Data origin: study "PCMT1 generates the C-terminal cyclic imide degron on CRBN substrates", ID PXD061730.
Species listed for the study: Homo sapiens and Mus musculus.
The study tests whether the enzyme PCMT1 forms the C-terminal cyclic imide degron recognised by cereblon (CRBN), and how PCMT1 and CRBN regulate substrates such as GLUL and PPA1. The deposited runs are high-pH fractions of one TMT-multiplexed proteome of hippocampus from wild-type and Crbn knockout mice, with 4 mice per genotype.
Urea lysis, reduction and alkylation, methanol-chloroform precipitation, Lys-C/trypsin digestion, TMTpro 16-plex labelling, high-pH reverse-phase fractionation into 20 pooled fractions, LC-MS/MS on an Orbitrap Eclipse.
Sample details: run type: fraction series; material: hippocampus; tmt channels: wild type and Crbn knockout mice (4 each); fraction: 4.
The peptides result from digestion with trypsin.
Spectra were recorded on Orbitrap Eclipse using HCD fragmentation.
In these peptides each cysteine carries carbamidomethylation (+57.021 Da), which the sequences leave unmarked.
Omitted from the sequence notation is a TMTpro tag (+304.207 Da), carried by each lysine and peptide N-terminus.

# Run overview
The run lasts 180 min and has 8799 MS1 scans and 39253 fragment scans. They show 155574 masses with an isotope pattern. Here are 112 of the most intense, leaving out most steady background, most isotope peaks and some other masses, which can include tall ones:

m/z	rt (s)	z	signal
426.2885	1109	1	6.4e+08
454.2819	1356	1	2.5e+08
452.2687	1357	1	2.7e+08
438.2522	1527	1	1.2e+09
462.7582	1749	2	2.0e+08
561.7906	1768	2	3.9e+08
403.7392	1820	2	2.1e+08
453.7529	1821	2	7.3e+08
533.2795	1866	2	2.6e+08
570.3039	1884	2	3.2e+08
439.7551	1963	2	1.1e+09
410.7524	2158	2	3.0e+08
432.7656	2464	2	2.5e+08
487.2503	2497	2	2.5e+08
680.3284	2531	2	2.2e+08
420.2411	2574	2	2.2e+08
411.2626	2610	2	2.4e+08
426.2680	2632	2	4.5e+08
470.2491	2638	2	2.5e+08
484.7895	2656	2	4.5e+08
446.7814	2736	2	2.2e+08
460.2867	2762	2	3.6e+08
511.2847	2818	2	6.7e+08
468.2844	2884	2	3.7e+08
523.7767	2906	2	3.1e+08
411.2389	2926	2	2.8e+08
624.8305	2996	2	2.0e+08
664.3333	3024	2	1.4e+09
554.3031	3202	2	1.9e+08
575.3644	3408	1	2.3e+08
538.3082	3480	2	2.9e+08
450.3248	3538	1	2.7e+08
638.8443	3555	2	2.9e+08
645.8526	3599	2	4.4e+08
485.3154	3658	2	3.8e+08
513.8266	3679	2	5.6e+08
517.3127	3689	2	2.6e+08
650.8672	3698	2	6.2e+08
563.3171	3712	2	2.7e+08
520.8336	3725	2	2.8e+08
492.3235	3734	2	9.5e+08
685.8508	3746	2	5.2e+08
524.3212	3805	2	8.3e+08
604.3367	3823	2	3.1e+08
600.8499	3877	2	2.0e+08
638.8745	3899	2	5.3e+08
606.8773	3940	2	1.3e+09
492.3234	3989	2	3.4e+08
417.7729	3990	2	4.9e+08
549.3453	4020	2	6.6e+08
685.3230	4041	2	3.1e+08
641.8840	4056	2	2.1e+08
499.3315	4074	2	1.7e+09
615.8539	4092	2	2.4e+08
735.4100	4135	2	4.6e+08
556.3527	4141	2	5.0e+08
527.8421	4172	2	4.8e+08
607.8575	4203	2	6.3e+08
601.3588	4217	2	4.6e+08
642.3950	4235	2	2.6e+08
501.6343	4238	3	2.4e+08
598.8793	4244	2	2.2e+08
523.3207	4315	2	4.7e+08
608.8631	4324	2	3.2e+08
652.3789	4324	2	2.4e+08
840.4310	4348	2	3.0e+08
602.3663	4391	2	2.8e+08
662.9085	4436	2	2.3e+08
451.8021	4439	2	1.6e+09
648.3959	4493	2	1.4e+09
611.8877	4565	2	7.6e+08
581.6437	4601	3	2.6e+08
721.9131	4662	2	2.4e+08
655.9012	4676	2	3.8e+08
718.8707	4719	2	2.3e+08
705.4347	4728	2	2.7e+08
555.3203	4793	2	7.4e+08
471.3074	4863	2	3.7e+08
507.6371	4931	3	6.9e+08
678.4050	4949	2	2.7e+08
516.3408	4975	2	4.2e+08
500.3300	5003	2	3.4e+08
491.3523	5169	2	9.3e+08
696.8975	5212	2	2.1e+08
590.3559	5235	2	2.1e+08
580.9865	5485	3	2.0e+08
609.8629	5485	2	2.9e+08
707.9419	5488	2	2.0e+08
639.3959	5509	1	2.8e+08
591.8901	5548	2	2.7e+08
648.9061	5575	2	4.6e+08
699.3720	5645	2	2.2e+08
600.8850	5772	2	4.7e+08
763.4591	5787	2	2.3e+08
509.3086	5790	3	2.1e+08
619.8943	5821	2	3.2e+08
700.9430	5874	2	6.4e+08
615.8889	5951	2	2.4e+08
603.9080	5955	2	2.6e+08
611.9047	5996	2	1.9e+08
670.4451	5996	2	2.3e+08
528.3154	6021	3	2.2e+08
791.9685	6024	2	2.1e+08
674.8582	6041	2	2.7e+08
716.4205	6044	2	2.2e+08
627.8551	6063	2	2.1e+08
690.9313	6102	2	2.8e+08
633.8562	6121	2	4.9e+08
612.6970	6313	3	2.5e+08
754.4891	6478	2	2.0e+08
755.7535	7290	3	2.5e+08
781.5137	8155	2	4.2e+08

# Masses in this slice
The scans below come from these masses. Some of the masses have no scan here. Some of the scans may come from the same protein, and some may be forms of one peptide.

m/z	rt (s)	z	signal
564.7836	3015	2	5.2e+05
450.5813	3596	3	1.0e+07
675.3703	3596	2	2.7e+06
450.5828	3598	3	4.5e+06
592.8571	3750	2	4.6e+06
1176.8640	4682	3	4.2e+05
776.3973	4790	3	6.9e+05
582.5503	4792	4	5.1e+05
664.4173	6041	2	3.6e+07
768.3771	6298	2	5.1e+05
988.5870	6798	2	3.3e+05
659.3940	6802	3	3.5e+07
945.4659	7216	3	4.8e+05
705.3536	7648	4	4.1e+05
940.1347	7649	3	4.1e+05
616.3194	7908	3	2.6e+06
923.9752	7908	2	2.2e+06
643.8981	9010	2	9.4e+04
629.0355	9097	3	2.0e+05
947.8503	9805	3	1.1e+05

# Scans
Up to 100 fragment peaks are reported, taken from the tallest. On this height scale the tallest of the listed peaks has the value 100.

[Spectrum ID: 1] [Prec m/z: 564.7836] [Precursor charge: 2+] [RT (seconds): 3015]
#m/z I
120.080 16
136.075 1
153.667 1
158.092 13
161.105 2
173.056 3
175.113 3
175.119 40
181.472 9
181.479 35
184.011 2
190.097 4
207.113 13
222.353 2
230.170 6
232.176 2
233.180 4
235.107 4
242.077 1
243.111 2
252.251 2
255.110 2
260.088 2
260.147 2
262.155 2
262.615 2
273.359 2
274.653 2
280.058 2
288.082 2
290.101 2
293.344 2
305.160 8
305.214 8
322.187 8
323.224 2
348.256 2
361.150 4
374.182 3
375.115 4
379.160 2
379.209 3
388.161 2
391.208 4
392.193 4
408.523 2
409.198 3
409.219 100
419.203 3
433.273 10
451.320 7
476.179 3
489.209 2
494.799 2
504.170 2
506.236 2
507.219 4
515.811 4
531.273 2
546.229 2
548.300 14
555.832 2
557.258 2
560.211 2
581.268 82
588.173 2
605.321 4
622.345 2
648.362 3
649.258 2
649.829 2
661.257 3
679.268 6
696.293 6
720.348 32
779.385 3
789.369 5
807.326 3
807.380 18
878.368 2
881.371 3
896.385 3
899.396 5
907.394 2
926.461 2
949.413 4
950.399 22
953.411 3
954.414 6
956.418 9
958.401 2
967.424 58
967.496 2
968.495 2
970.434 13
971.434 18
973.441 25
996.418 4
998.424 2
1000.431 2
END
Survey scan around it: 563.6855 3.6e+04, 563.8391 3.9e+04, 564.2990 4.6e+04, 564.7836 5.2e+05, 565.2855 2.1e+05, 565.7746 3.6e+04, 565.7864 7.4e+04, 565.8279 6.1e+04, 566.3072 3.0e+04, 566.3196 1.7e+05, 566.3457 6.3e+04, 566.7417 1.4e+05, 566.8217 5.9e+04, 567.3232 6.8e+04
Putative IDs:
* QDGDSFR [99%]
Ions assigned:
175.12	y1 +R
322.19	y2 +F
409.22	y3 +S
581.27	y5 +GD
696.29	y6 +D
433.27	b1 +Q
548.30	b2 +D
605.32	b3 +G
720.35	b4 +D
807.38	b5 +S
158.09	y1-NH3
305.16	y2-NH3
391.21	y3-H2O
392.19	y3-NH3
506.24	y4-H2O
507.22	y4-NH3
679.27	y6-NH3
531.27	b2-NH3
789.37	b5-H2O
779.39	a5
173.06	internal DG
207.11	internal SF-CO
235.11	internal SF
242.08	internal GDS-H2O
260.09	internal GDS
288.08	internal DGD
375.12	internal DGDS
120.08	immonium F
305.21	tag ion

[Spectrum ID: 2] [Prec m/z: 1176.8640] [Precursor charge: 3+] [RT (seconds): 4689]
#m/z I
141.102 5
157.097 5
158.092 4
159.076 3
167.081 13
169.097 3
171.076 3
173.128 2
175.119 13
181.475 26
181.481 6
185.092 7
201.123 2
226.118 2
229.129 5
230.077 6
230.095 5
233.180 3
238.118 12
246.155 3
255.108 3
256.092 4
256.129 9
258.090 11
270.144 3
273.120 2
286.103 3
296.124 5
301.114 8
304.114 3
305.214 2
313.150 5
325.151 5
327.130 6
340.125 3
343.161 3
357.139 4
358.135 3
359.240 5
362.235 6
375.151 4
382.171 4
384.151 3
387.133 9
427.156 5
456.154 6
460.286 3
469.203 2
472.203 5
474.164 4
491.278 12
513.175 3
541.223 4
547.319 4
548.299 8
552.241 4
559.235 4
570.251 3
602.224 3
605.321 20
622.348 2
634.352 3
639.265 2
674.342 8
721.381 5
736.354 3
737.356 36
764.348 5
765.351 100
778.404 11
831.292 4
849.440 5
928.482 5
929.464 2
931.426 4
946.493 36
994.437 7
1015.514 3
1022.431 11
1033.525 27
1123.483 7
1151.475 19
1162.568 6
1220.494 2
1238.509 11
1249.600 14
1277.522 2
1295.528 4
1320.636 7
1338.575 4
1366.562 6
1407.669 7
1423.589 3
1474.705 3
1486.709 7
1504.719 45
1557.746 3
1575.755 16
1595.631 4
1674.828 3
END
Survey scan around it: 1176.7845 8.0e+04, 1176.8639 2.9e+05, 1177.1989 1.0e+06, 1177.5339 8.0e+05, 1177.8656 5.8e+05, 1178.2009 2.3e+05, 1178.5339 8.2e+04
Putative IDs:
* GEGGCPCESGAGGDASTVAPSASESPAGSSSTLAR [99%]
Ions assigned:
175.12	y1 +R
246.16	y2 +A
359.24	y3 +L
460.29	y4 +T
547.32	y5 +S
634.35	y6 +S
721.38	y7 +S
778.40	y8 +G
849.44	y9 +A
946.49	y10 +P
1033.53	y11 +S
1162.57	y12 +E
1249.60	y13 +S
1320.64	y14 +A
1407.67	y15 +S
1504.72	y16 +P
1575.76	y17 +A
1674.83	y18 +V
362.24	b1 +G
491.28	b2 +E
548.30	b3 +G
605.32	b4 +G
765.35	b5 +C
1022.43	b7 +PC
1151.48	b8 +E
1238.51	b9 +S
1295.53	b10 +G
1366.56	b11 +A
1423.59	b12 +G
1595.63	b14 +GD
158.09	y1-NH3
229.13	y2-NH3
928.48	y10-H2O
929.46	y10-NH3
1015.51	y11-H2O
1486.71	y16-H2O
1557.75	y17-H2O
1220.49	b9-H2O
1277.52	b10-H2O
737.36	a5
994.44	a7
1123.48	a8
1338.58	a11
141.10	internal AP-CO
157.10	internal PS-CO
159.08	internal AS
167.08	internal PS-H2O
169.10	internal AP
173.13	internal TV-CO
185.09	internal PS
201.12	internal TV
226.12	internal PAG
230.08	internal GGD
230.10	internal CP-CO
238.12	internal APS-H2O
256.13	internal APS
258.09	internal CP
273.12	internal SGAG
286.10	internal SES-H2O
301.11	internal AGGD
304.11	internal SES
313.15	internal SPAG
343.16	internal PSAS
375.15	internal DAST
387.13	internal PCE
472.20	internal PSASE
474.16	internal PCES
559.24	internal PSASES
602.22	internal PCESGA
305.21	tag ion

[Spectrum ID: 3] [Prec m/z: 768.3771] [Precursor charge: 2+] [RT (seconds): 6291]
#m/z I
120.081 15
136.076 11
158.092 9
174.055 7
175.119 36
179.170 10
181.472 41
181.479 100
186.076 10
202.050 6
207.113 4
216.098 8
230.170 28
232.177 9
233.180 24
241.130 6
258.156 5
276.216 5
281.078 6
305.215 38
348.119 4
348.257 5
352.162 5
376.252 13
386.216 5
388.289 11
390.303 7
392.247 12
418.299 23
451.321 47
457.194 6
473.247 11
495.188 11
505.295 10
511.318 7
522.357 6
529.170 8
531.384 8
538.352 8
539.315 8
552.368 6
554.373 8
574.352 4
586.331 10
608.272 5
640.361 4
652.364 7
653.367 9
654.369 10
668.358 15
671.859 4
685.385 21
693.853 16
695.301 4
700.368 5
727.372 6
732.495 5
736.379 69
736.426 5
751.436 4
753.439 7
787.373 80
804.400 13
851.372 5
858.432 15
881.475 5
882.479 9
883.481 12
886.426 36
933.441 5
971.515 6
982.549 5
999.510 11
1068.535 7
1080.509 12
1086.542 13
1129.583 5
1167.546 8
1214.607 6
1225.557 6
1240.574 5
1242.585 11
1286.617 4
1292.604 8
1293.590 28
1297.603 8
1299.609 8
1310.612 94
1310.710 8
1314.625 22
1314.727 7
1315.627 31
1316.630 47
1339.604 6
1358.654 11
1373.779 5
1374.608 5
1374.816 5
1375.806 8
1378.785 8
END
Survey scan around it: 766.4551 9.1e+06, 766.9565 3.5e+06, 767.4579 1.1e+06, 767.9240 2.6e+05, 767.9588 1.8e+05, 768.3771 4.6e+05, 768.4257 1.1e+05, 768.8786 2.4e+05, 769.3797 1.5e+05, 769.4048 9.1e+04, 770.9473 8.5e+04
Putative IDs:
* SFEW(diox)LSQM(ox)R [40%]
Ions assigned:
175.12	y1 +R
392.25	b1 +S
539.32	b2 +F
668.36	b3 +E
886.43	b4 +W(diox)
999.51	b5 +L
1086.54	b6 +S
1214.61	b7 +Q
158.09	y1-NH3
258.16	y2-CH4SO
386.22	y3-CH4SO
473.25	y4-CH4SO
586.33	y5-CH4SO
804.40	y6-CH4SO
851.37	y6-NH3
933.44	y7-CH4SO
1080.51	y8-CH4SO
1068.54	b6-H2O
511.32	a2
640.36	a3
858.43	a4
971.52	a5
736.38	precursor-CH4SO^2
120.08	immonium F
305.22	tag ion

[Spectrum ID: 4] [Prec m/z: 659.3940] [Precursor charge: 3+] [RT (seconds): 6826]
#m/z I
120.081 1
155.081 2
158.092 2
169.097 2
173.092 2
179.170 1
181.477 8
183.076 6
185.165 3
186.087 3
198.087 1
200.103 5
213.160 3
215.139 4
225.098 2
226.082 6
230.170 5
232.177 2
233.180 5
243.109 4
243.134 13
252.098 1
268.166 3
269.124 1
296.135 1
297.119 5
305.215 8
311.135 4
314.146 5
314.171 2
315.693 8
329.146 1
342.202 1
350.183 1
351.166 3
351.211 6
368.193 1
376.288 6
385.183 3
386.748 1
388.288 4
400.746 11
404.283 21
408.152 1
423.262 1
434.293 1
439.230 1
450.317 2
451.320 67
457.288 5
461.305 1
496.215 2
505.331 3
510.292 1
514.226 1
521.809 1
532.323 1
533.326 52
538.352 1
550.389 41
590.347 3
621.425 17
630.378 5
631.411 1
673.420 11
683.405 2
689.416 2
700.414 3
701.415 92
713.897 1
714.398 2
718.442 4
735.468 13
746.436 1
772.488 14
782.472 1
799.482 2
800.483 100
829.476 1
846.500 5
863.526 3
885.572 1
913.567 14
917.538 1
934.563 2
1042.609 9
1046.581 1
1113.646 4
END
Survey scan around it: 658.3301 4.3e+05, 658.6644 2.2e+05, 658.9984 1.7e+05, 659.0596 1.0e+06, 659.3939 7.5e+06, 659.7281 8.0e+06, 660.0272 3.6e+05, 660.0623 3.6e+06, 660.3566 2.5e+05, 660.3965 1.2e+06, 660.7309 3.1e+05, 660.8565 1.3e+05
Putative IDs:
* VEPAVIEAQNAVK [99%]
Ions assigned:
451.32	y1 +K
550.39	y2 +V
621.43	y3 +A
735.47	y4 +N
863.53	y5 +Q
934.56	y6 +A
404.28	b1 +V
533.33	b2 +E
630.38	b3 +P
701.42	b4 +A
800.48	b5 +V
913.57	b6 +I
1042.61	b7 +E
1113.65	b8 +A
434.29	y1-NH3
718.44	y4-NH3
846.50	y5-NH3
917.54	y6-NH3
1046.58	y7-NH3
683.41	b4-H2O
782.47	b5-H2O
376.29	a1
505.33	a2
673.42	a4
772.49	a5
885.57	a6
158.09	internal NA-CO
169.10	internal PA
185.17	internal VI-CO
186.09	internal NA
200.10	internal AQ
213.16	internal VI
215.14	internal IE-CO
243.11	internal QN
243.13	internal IE
268.17	internal PAV
311.14	internal EAQ-H2O
314.15	internal AQN
314.17	internal IEA
329.15	internal EAQ
342.20	internal VIE
385.18	internal AQNA
510.29	internal PAVIE
305.22	tag ion

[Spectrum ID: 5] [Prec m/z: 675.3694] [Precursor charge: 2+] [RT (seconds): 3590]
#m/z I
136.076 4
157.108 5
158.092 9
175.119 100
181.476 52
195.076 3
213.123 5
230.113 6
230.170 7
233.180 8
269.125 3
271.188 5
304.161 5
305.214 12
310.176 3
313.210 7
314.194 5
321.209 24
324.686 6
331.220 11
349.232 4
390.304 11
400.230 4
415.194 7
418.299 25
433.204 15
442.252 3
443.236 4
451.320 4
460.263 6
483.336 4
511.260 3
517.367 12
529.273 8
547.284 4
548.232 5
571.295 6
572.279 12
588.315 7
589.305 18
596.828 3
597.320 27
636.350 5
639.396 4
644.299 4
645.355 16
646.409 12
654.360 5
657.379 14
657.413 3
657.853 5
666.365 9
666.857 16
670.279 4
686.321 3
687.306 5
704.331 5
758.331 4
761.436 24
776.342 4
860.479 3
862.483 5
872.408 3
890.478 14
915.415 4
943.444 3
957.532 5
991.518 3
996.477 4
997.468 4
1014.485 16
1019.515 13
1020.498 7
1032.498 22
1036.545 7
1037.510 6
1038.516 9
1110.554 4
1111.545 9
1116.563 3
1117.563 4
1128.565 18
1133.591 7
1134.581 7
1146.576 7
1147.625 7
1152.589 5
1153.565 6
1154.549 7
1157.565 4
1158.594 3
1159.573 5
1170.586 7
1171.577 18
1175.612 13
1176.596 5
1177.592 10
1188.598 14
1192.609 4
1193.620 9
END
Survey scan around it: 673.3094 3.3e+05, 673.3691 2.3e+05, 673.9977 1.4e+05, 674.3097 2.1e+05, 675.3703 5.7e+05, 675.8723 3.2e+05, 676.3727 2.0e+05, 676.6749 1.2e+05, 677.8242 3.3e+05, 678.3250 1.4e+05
Putative IDs:
* LVEDEERR [99%]
Ions assigned:
175.12	y1 +R
331.22	y2 +R
460.26	y3 +E
589.31	y4 +E
704.33	y5 +D
418.30	b1 +L
517.37	b2 +V
646.41	b3 +E
761.44	b4 +D
890.48	b5 +E
1019.52	b6 +E
1175.61	b7 +R
588.32	b7^2
157.11	y1-H2O
158.09	y1-NH3
313.21	y2-H2O
314.19	y2-NH3
442.25	y3-H2O
443.24	y3-NH3
571.30	y4-H2O
572.28	y4-NH3
686.32	y5-H2O
687.31	y5-NH3
915.42	y7-NH3
1158.59	b7-NH3
390.30	a1
862.48	a5
1147.63	a7
666.37	precursor-H2O^2
666.86	precursor-NH3^2
415.19	internal EER
305.21	tag ion

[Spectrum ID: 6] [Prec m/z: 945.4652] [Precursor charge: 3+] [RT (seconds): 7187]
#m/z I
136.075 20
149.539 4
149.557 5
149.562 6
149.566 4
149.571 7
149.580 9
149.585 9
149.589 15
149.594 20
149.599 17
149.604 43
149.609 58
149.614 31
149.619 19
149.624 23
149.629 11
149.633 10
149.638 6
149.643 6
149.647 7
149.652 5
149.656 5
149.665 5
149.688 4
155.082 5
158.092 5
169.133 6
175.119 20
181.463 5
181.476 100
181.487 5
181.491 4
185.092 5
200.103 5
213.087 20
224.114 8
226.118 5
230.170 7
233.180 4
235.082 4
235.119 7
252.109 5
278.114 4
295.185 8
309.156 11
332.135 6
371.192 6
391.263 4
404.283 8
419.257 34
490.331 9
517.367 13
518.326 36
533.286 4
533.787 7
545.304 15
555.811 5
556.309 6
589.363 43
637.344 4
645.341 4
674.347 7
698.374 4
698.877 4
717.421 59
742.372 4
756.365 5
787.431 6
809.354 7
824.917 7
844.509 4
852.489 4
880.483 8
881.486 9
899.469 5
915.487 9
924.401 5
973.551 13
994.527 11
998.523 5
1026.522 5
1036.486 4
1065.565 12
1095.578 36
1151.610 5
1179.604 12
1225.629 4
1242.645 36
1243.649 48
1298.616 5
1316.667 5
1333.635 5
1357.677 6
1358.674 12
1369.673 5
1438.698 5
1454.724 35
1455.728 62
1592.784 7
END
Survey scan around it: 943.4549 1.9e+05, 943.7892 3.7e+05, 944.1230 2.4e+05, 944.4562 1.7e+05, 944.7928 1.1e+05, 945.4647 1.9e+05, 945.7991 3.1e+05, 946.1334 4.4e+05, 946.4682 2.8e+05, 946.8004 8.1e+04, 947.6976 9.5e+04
Putative IDs:
* NVAQYNANHPDFPM(ox)QIEQLER [99%]
Ions assigned:
175.12	y1 +R
545.30	y4 +QLE
674.35	y5 +E
787.43	y6 +I
915.49	y7 +Q
419.26	b1 +N
518.33	b2 +V
589.36	b3 +A
717.42	b4 +Q
880.48	b5 +Y
994.53	b6 +N
1065.57	b7 +A
1179.60	b8 +N
1316.67	b9 +H
158.09	y1-NH3
998.52	y8-CH4SO
1095.58	y9-CH4SO
1242.65	y10-CH4SO
1357.68	y11-CH4SO
1454.72	y12-CH4SO
756.37	b11-NH3^2
391.26	a1
490.33	a2
852.49	a5
1151.61	a8
371.19	internal QIE
136.08	immonium Y
1243.65	y10-CH4SO M+1

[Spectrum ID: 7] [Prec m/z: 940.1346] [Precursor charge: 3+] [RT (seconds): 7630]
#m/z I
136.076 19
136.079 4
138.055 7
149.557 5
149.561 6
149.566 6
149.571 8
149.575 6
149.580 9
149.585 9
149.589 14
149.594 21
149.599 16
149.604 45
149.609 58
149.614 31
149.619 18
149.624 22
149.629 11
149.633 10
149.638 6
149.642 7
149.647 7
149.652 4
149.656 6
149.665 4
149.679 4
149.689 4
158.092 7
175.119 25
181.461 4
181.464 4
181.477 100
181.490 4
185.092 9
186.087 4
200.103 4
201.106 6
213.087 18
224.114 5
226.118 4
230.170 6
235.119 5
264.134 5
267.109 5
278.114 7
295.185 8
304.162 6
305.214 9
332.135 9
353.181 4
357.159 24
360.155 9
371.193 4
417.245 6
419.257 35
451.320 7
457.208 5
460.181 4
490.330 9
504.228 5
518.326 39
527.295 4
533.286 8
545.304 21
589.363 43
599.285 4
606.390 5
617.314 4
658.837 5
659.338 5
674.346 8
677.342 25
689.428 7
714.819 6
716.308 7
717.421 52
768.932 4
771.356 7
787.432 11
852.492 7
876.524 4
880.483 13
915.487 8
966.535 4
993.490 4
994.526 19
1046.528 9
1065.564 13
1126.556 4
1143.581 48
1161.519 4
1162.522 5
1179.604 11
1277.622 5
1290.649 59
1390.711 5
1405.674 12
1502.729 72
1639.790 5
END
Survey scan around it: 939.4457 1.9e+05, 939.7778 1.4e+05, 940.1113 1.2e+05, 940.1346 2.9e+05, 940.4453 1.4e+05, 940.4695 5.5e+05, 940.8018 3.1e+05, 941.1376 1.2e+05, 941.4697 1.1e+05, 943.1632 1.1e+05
Against scan 6, the neutral mass is about 15.99 Da lighter. Recurring here: scan 6's b6, b7, b8, y1, y4, y5, y6 and y7.
Putative IDs:
* NVAQYNANHPDFPMQIEQLER [99%]
Ions assigned:
175.12	y1 +R
304.16	y2 +E
417.25	y3 +L
545.30	y4 +Q
674.35	y5 +E
787.43	y6 +I
915.49	y7 +Q
1046.53	y8 +M
1143.58	y9 +P
1290.65	y10 +F
1405.67	y11 +D
1502.73	y12 +P
1639.79	y13 +H
419.26	b1 +N
518.33	b2 +V
589.36	b3 +A
717.42	b4 +Q
880.48	b5 +Y
994.53	b6 +N
1065.56	b7 +A
1179.60	b8 +N
658.84	b9^2 +H
158.09	y1-NH3
527.30	y4-H2O
1126.56	y9-NH3
490.33	a2
689.43	a4
852.49	a5
966.54	a6
185.09	internal PD-CO
186.09	internal NA
200.10	internal AQ
213.09	internal PD
235.12	internal HP
278.11	internal YN
353.18	internal QIE-H2O
357.16	internal PMQ
360.16	internal PDF
371.19	internal QIE
457.21	internal PDFP
504.23	internal FPMQ
599.29	internal PMQIE
716.31	internal PDFPMQ
136.08	immonium Y
305.21	tag ion
659.34	b9^2 M+1

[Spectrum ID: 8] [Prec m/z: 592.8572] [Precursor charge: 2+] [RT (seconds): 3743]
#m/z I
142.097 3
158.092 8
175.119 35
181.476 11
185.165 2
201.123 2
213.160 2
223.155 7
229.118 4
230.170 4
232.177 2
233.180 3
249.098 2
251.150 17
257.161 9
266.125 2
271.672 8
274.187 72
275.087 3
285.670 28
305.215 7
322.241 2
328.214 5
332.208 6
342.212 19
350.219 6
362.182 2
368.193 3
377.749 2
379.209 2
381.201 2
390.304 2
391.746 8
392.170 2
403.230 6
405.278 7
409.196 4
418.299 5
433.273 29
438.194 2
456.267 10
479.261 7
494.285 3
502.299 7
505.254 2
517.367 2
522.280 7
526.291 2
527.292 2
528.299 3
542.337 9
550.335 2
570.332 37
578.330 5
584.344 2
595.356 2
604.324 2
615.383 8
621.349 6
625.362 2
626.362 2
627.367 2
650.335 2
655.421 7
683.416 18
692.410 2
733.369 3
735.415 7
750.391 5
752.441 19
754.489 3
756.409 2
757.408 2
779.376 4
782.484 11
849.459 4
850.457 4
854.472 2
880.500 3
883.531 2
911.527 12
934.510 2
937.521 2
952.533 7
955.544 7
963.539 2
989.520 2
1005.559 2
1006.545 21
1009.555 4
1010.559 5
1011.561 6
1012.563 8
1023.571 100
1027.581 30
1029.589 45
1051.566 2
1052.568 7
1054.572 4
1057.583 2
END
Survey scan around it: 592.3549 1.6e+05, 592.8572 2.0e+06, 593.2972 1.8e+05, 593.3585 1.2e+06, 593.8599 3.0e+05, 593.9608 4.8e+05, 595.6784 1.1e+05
Putative IDs:
* QHLVEVR [99%]
Ions assigned:
175.12	y1 +R
274.19	y2 +V
403.23	y3 +E
502.30	y4 +V
615.38	y5 +L
752.44	y6 +H
433.27	b1 +Q
570.33	b2 +H
683.42	b3 +L
782.48	b4 +V
391.75	b4^2
911.53	b5 +E
456.27	b5^2
158.09	y1-NH3
257.16	y2-NH3
735.42	y6-NH3
405.28	a1
542.34	a2
655.42	a3
754.49	a4
883.53	a5
584.34	precursor-NH3^2
350.22	internal HLV
479.26	internal HLVE
305.22	tag ion

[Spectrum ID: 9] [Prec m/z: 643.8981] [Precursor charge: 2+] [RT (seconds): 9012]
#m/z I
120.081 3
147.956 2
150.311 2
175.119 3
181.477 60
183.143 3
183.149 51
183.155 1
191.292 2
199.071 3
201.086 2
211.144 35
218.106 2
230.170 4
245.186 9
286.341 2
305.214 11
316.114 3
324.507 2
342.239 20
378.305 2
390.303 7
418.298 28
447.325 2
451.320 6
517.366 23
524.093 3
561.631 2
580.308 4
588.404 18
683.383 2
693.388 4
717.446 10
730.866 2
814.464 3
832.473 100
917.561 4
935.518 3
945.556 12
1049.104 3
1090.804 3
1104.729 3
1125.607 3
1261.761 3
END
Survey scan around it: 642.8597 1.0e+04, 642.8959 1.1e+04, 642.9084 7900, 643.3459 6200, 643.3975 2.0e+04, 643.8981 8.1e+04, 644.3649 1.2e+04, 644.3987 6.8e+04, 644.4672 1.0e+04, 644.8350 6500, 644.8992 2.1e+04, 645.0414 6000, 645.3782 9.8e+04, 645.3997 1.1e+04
Putative IDs:
* LVAEDIPLL [99%]
Ions assigned:
245.19	y2 +LL
342.24	y3 +P
418.30	b1 +L
517.37	b2 +V
588.40	b3 +A
717.45	b4 +E
832.47	b5 +D
945.56	b6 +I
814.46	b5-H2O
390.30	a1
917.56	a6
183.15	internal IP-CO
201.09	internal AE
211.14	internal IP
316.11	internal AED
305.21	tag ion

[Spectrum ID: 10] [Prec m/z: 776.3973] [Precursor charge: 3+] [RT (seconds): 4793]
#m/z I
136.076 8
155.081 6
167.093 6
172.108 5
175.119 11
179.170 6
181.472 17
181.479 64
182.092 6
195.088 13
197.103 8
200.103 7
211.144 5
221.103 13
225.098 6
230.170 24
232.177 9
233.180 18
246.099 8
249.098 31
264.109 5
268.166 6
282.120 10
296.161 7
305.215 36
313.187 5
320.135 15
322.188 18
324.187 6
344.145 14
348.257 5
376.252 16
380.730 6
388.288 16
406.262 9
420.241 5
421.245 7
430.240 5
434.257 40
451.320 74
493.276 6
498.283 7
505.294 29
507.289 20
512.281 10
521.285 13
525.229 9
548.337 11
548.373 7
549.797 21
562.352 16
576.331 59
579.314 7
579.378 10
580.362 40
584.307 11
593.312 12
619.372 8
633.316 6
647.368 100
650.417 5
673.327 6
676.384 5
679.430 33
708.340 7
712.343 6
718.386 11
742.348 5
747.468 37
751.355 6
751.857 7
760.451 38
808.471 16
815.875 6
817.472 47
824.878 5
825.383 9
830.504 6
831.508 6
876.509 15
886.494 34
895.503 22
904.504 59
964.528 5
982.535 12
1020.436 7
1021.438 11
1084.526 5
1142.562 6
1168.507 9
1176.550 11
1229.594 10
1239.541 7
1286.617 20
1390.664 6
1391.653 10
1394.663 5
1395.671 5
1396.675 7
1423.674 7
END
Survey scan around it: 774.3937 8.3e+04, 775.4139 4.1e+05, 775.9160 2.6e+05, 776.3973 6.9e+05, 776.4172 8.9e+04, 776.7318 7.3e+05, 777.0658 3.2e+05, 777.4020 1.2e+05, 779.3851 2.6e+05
Putative IDs:
* EAAALGSHGSCSSEVEK [99%]
Ions assigned:
451.32	y1 +K
580.36	y2 +E
679.43	y3 +V
808.47	y4 +E
895.50	y5 +S
982.54	y6 +S
1142.56	y7 +C
1229.59	y8 +S
1286.62	y9 +G
1423.67	y10 +H
712.34	y10^2
434.26	b1 +E
505.29	b2 +A
576.33	b3 +A
647.37	b4 +A
760.45	b5 +L
817.47	b6 +G
904.50	b7 +S
521.29	b8^2 +H
549.80	b9^2 +G
593.31	b10^2 +S
673.33	b11^2 +C
824.88	b14^2 +SSE
562.35	y2-H2O
964.53	y6-H2O
886.49	b7-H2O
512.28	b8-H2O^2
584.31	b10-H2O^2
751.36	b13-H2O^2
815.88	b14-H2O^2
406.26	a1
548.34	a3
619.37	a4
876.51	a7
167.09	internal HG-CO
195.09	internal HG
197.10	internal SH-CO
225.10	internal SH
264.11	internal GSH-H2O
282.12	internal GSH
313.19	internal AALG
305.22	tag ion
751.86	b13-H2O^2 M+1
825.38	b14^2 M+1

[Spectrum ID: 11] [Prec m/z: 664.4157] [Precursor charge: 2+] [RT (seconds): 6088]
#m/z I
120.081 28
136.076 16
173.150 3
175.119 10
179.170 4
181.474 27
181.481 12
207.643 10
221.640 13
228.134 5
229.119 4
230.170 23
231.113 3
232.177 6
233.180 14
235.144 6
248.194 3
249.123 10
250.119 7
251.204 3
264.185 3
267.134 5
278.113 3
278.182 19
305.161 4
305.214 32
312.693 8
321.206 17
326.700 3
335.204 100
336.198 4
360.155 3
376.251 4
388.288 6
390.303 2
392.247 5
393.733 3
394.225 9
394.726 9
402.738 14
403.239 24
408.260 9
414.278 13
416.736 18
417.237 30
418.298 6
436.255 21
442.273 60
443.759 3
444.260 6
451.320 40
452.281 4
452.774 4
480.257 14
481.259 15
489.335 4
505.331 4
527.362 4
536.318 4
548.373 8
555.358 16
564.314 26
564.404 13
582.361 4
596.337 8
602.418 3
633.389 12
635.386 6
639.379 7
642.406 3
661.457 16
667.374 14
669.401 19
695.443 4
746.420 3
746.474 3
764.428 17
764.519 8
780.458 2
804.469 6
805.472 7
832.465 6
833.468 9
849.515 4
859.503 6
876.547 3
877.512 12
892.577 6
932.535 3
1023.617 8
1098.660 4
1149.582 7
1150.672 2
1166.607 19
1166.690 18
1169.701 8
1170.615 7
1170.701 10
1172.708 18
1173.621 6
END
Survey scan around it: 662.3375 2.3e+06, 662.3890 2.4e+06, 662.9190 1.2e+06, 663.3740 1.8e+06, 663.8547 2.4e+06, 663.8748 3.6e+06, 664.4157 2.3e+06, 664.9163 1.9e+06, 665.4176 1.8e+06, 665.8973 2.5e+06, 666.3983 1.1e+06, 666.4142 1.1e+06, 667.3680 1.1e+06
Putative IDs:
* FSGAPLK [90%]
Ions assigned:
451.32	y1 +K
564.40	y2 +L
661.46	y3 +P
876.55	y6 +SGA
452.28	b1 +F
596.34	b3 +SG
667.37	b4 +A
764.43	b5 +P
877.51	b6 +L
746.42	b5-H2O
859.50	b6-H2O
639.38	a4
849.52	a6
120.08	immonium F
305.21	tag ion

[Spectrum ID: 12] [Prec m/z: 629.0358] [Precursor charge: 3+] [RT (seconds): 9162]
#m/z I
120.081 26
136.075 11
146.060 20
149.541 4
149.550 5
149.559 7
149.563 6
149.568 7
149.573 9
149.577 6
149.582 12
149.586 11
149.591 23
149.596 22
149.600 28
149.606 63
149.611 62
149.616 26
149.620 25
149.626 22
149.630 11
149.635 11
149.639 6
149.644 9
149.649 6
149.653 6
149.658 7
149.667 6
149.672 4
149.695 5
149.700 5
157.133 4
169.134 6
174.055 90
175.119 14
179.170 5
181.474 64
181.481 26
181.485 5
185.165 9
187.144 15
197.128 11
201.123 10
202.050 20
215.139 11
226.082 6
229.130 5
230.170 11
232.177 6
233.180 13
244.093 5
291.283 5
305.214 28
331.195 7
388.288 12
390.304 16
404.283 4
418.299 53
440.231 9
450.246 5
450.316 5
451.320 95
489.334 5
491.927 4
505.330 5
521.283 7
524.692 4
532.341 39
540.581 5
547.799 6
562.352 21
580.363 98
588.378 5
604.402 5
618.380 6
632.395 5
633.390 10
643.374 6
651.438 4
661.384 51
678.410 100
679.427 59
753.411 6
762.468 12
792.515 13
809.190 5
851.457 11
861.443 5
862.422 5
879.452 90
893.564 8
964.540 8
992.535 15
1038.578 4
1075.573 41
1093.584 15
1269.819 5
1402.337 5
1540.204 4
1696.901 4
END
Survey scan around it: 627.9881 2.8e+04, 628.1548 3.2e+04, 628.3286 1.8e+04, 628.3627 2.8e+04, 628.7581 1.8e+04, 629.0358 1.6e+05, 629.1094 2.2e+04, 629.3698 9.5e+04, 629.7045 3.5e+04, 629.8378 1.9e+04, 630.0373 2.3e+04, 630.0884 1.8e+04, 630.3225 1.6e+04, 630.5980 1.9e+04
Putative IDs:
* INEW(diox)LTLVEK [90%]
Ions assigned:
451.32	y1 +K
580.36	y2 +E
679.43	y3 +V
792.52	y4 +L
893.56	y5 +T
418.30	b1 +I
532.34	b2 +N
661.38	b3 +E
879.45	b4 +W(diox)
992.54	b5 +L
1093.58	b6 +T
562.35	y2-H2O
643.37	b3-H2O
861.44	b4-H2O
862.42	b4-NH3
1075.57	b6-H2O
390.30	a1
633.39	a3
851.46	a4
964.54	a5
305.21	tag ion

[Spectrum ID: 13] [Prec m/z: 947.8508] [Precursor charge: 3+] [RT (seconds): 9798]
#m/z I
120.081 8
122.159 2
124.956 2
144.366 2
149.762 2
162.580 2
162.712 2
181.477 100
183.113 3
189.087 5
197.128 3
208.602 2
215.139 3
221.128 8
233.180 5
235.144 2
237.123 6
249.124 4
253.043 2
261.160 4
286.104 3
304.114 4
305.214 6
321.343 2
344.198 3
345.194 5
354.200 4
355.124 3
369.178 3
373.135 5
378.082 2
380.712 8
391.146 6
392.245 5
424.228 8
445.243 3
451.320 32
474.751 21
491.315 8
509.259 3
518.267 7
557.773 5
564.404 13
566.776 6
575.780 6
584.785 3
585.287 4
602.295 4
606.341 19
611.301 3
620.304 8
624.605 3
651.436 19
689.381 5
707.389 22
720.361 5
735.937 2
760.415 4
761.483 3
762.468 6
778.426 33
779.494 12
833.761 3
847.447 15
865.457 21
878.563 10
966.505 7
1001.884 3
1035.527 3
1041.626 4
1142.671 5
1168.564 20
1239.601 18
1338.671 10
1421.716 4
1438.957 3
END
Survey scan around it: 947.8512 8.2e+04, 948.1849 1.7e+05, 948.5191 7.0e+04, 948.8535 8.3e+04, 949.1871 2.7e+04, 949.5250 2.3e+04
Putative IDs:
* SVDTASTSDAVTFITYVQSLK [99%]
Ions assigned:
451.32	y1 +K
564.40	y2 +L
651.44	y3 +S
779.49	y4 +Q
878.56	y5 +V
1041.63	y6 +Y
1142.67	y7 +T
392.25	b1 +S
491.32	b2 +V
606.34	b3 +D
707.39	b4 +T
778.43	b5 +A
865.46	b6 +S
966.51	b7 +T
1168.56	b9 +SD
1239.60	b10 +A
1338.67	b11 +V
761.48	y4-H2O
762.47	y4-NH3
689.38	b4-H2O
760.42	b5-H2O
847.45	b6-H2O
1035.53	b8-H2O
1421.72	b12-H2O
189.09	internal ST
197.13	internal IT-H2O
215.14	internal IT
221.13	internal TF-CO
249.12	internal TF
261.16	internal FI
286.10	internal TSD-H2O
304.11	internal TSD
391.15	internal STSD
120.08	immonium F
305.21	tag ion

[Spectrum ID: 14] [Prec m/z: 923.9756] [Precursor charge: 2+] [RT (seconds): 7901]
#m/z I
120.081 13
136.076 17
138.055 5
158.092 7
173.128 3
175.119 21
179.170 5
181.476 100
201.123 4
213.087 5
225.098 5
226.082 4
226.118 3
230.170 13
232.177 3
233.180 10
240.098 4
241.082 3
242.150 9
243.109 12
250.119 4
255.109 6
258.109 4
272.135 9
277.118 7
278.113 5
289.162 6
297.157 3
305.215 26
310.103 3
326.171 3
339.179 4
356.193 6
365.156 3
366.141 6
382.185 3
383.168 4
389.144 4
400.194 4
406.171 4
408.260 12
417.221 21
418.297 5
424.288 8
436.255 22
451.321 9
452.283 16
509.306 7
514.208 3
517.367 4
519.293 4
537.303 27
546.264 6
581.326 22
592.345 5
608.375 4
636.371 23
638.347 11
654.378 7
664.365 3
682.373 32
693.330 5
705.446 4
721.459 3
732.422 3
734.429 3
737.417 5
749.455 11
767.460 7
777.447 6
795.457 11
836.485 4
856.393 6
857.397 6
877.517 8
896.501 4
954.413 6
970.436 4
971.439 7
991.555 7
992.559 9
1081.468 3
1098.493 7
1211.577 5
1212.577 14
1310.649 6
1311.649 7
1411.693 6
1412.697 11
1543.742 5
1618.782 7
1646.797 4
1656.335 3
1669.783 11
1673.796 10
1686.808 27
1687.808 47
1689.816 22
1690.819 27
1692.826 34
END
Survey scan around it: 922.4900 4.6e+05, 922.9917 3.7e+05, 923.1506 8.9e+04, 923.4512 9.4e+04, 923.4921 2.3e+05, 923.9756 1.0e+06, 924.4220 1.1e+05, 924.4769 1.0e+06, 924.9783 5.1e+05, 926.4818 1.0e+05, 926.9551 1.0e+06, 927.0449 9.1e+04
Putative IDs:
* MTVLQNYFEQNR [99%]
Ions assigned:
175.12	y1 +R
289.16	y2 +N
417.22	y3 +Q
546.26	y4 +E
693.33	y5 +F
856.39	y6 +Y
970.44	y7 +N
1098.49	y8 +Q
1211.58	y9 +L
1310.65	y10 +V
1411.69	y11 +T
436.26	b1 +M
537.30	b2 +T
636.37	b3 +V
749.46	b4 +L
877.52	b5 +Q
991.56	b6 +N
158.09	y1-NH3
272.14	y2-NH3
400.19	y3-NH3
1081.47	y8-NH3
519.29	b2-H2O
408.26	a1
509.31	a2
608.38	a3
721.46	a4
356.19	internal LQN
406.17	internal QNY
120.08	immonium F
136.08	immonium Y
305.22	tag ion
857.40	y6 M+1
1311.65	y10 M+1

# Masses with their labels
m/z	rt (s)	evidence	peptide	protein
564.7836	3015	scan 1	QDGDSFR	Dync1h1
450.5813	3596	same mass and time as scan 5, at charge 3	LVEDEERR	Dync1h1
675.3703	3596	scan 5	LVEDEERR	Dync1h1
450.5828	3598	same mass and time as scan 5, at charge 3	LVEDEERR	Dync1h1
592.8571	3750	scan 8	QHLVEVR	Dync1h1
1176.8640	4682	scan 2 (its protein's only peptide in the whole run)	GEGGCPCESGAGGDASTVAPSASESPAGSSSTLAR	Tmem132a (rests on one peptide)
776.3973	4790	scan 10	EAAALGSHGSCSSEVEK	Atp6v1g1
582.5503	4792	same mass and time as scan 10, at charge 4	EAAALGSHGSCSSEVEK	Atp6v1g1
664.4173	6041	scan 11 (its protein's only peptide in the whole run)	FSGAPLK	MTX3 (rests on one peptide)
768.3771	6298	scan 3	SFEW(diox)LSQM(ox)R (only a guess)	Dync1h1, if the peptide is right
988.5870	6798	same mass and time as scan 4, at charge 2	VEPAVIEAQNAVK	Dync1h1
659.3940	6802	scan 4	VEPAVIEAQNAVK	Dync1h1
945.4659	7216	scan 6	NVAQYNANHPDFPM(ox)QIEQLER	Dync1h1
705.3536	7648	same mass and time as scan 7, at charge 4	NVAQYNANHPDFPMQIEQLER	Dync1h1
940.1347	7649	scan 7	NVAQYNANHPDFPMQIEQLER	Dync1h1
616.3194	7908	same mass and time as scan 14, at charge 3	MTVLQNYFEQNR	Atp6v1g1
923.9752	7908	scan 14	MTVLQNYFEQNR	Atp6v1g1
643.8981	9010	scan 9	LVAEDIPLL	Dync1h1
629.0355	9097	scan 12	INEW(diox)LTLVEK	Dync1h1
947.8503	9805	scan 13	SVDTASTSDAVTFITYVQSLK	Dync1h1

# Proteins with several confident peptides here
- Scans 1, 4, 5, 6, 7, 8, 9, 12 and 13: 8 peptides of Cytoplasmic dynein 1 heavy chain 1 (Dync1h1, Q9JHU4). These scans cover residues 682-688, 1155-1175, 1696-1705, 2147-2155, 2466-2486, 2835-2842, 3283-3295 and 3300-3306 of its 4644 residues. Scan 3 may belong here too.
- Scans 10 and 14: 2 peptides of V-type proton ATPase subunit G 1 (Atp6v1g1, Q9CR51). These scans cover residues 59-75 and 81-92 of its 118 residues.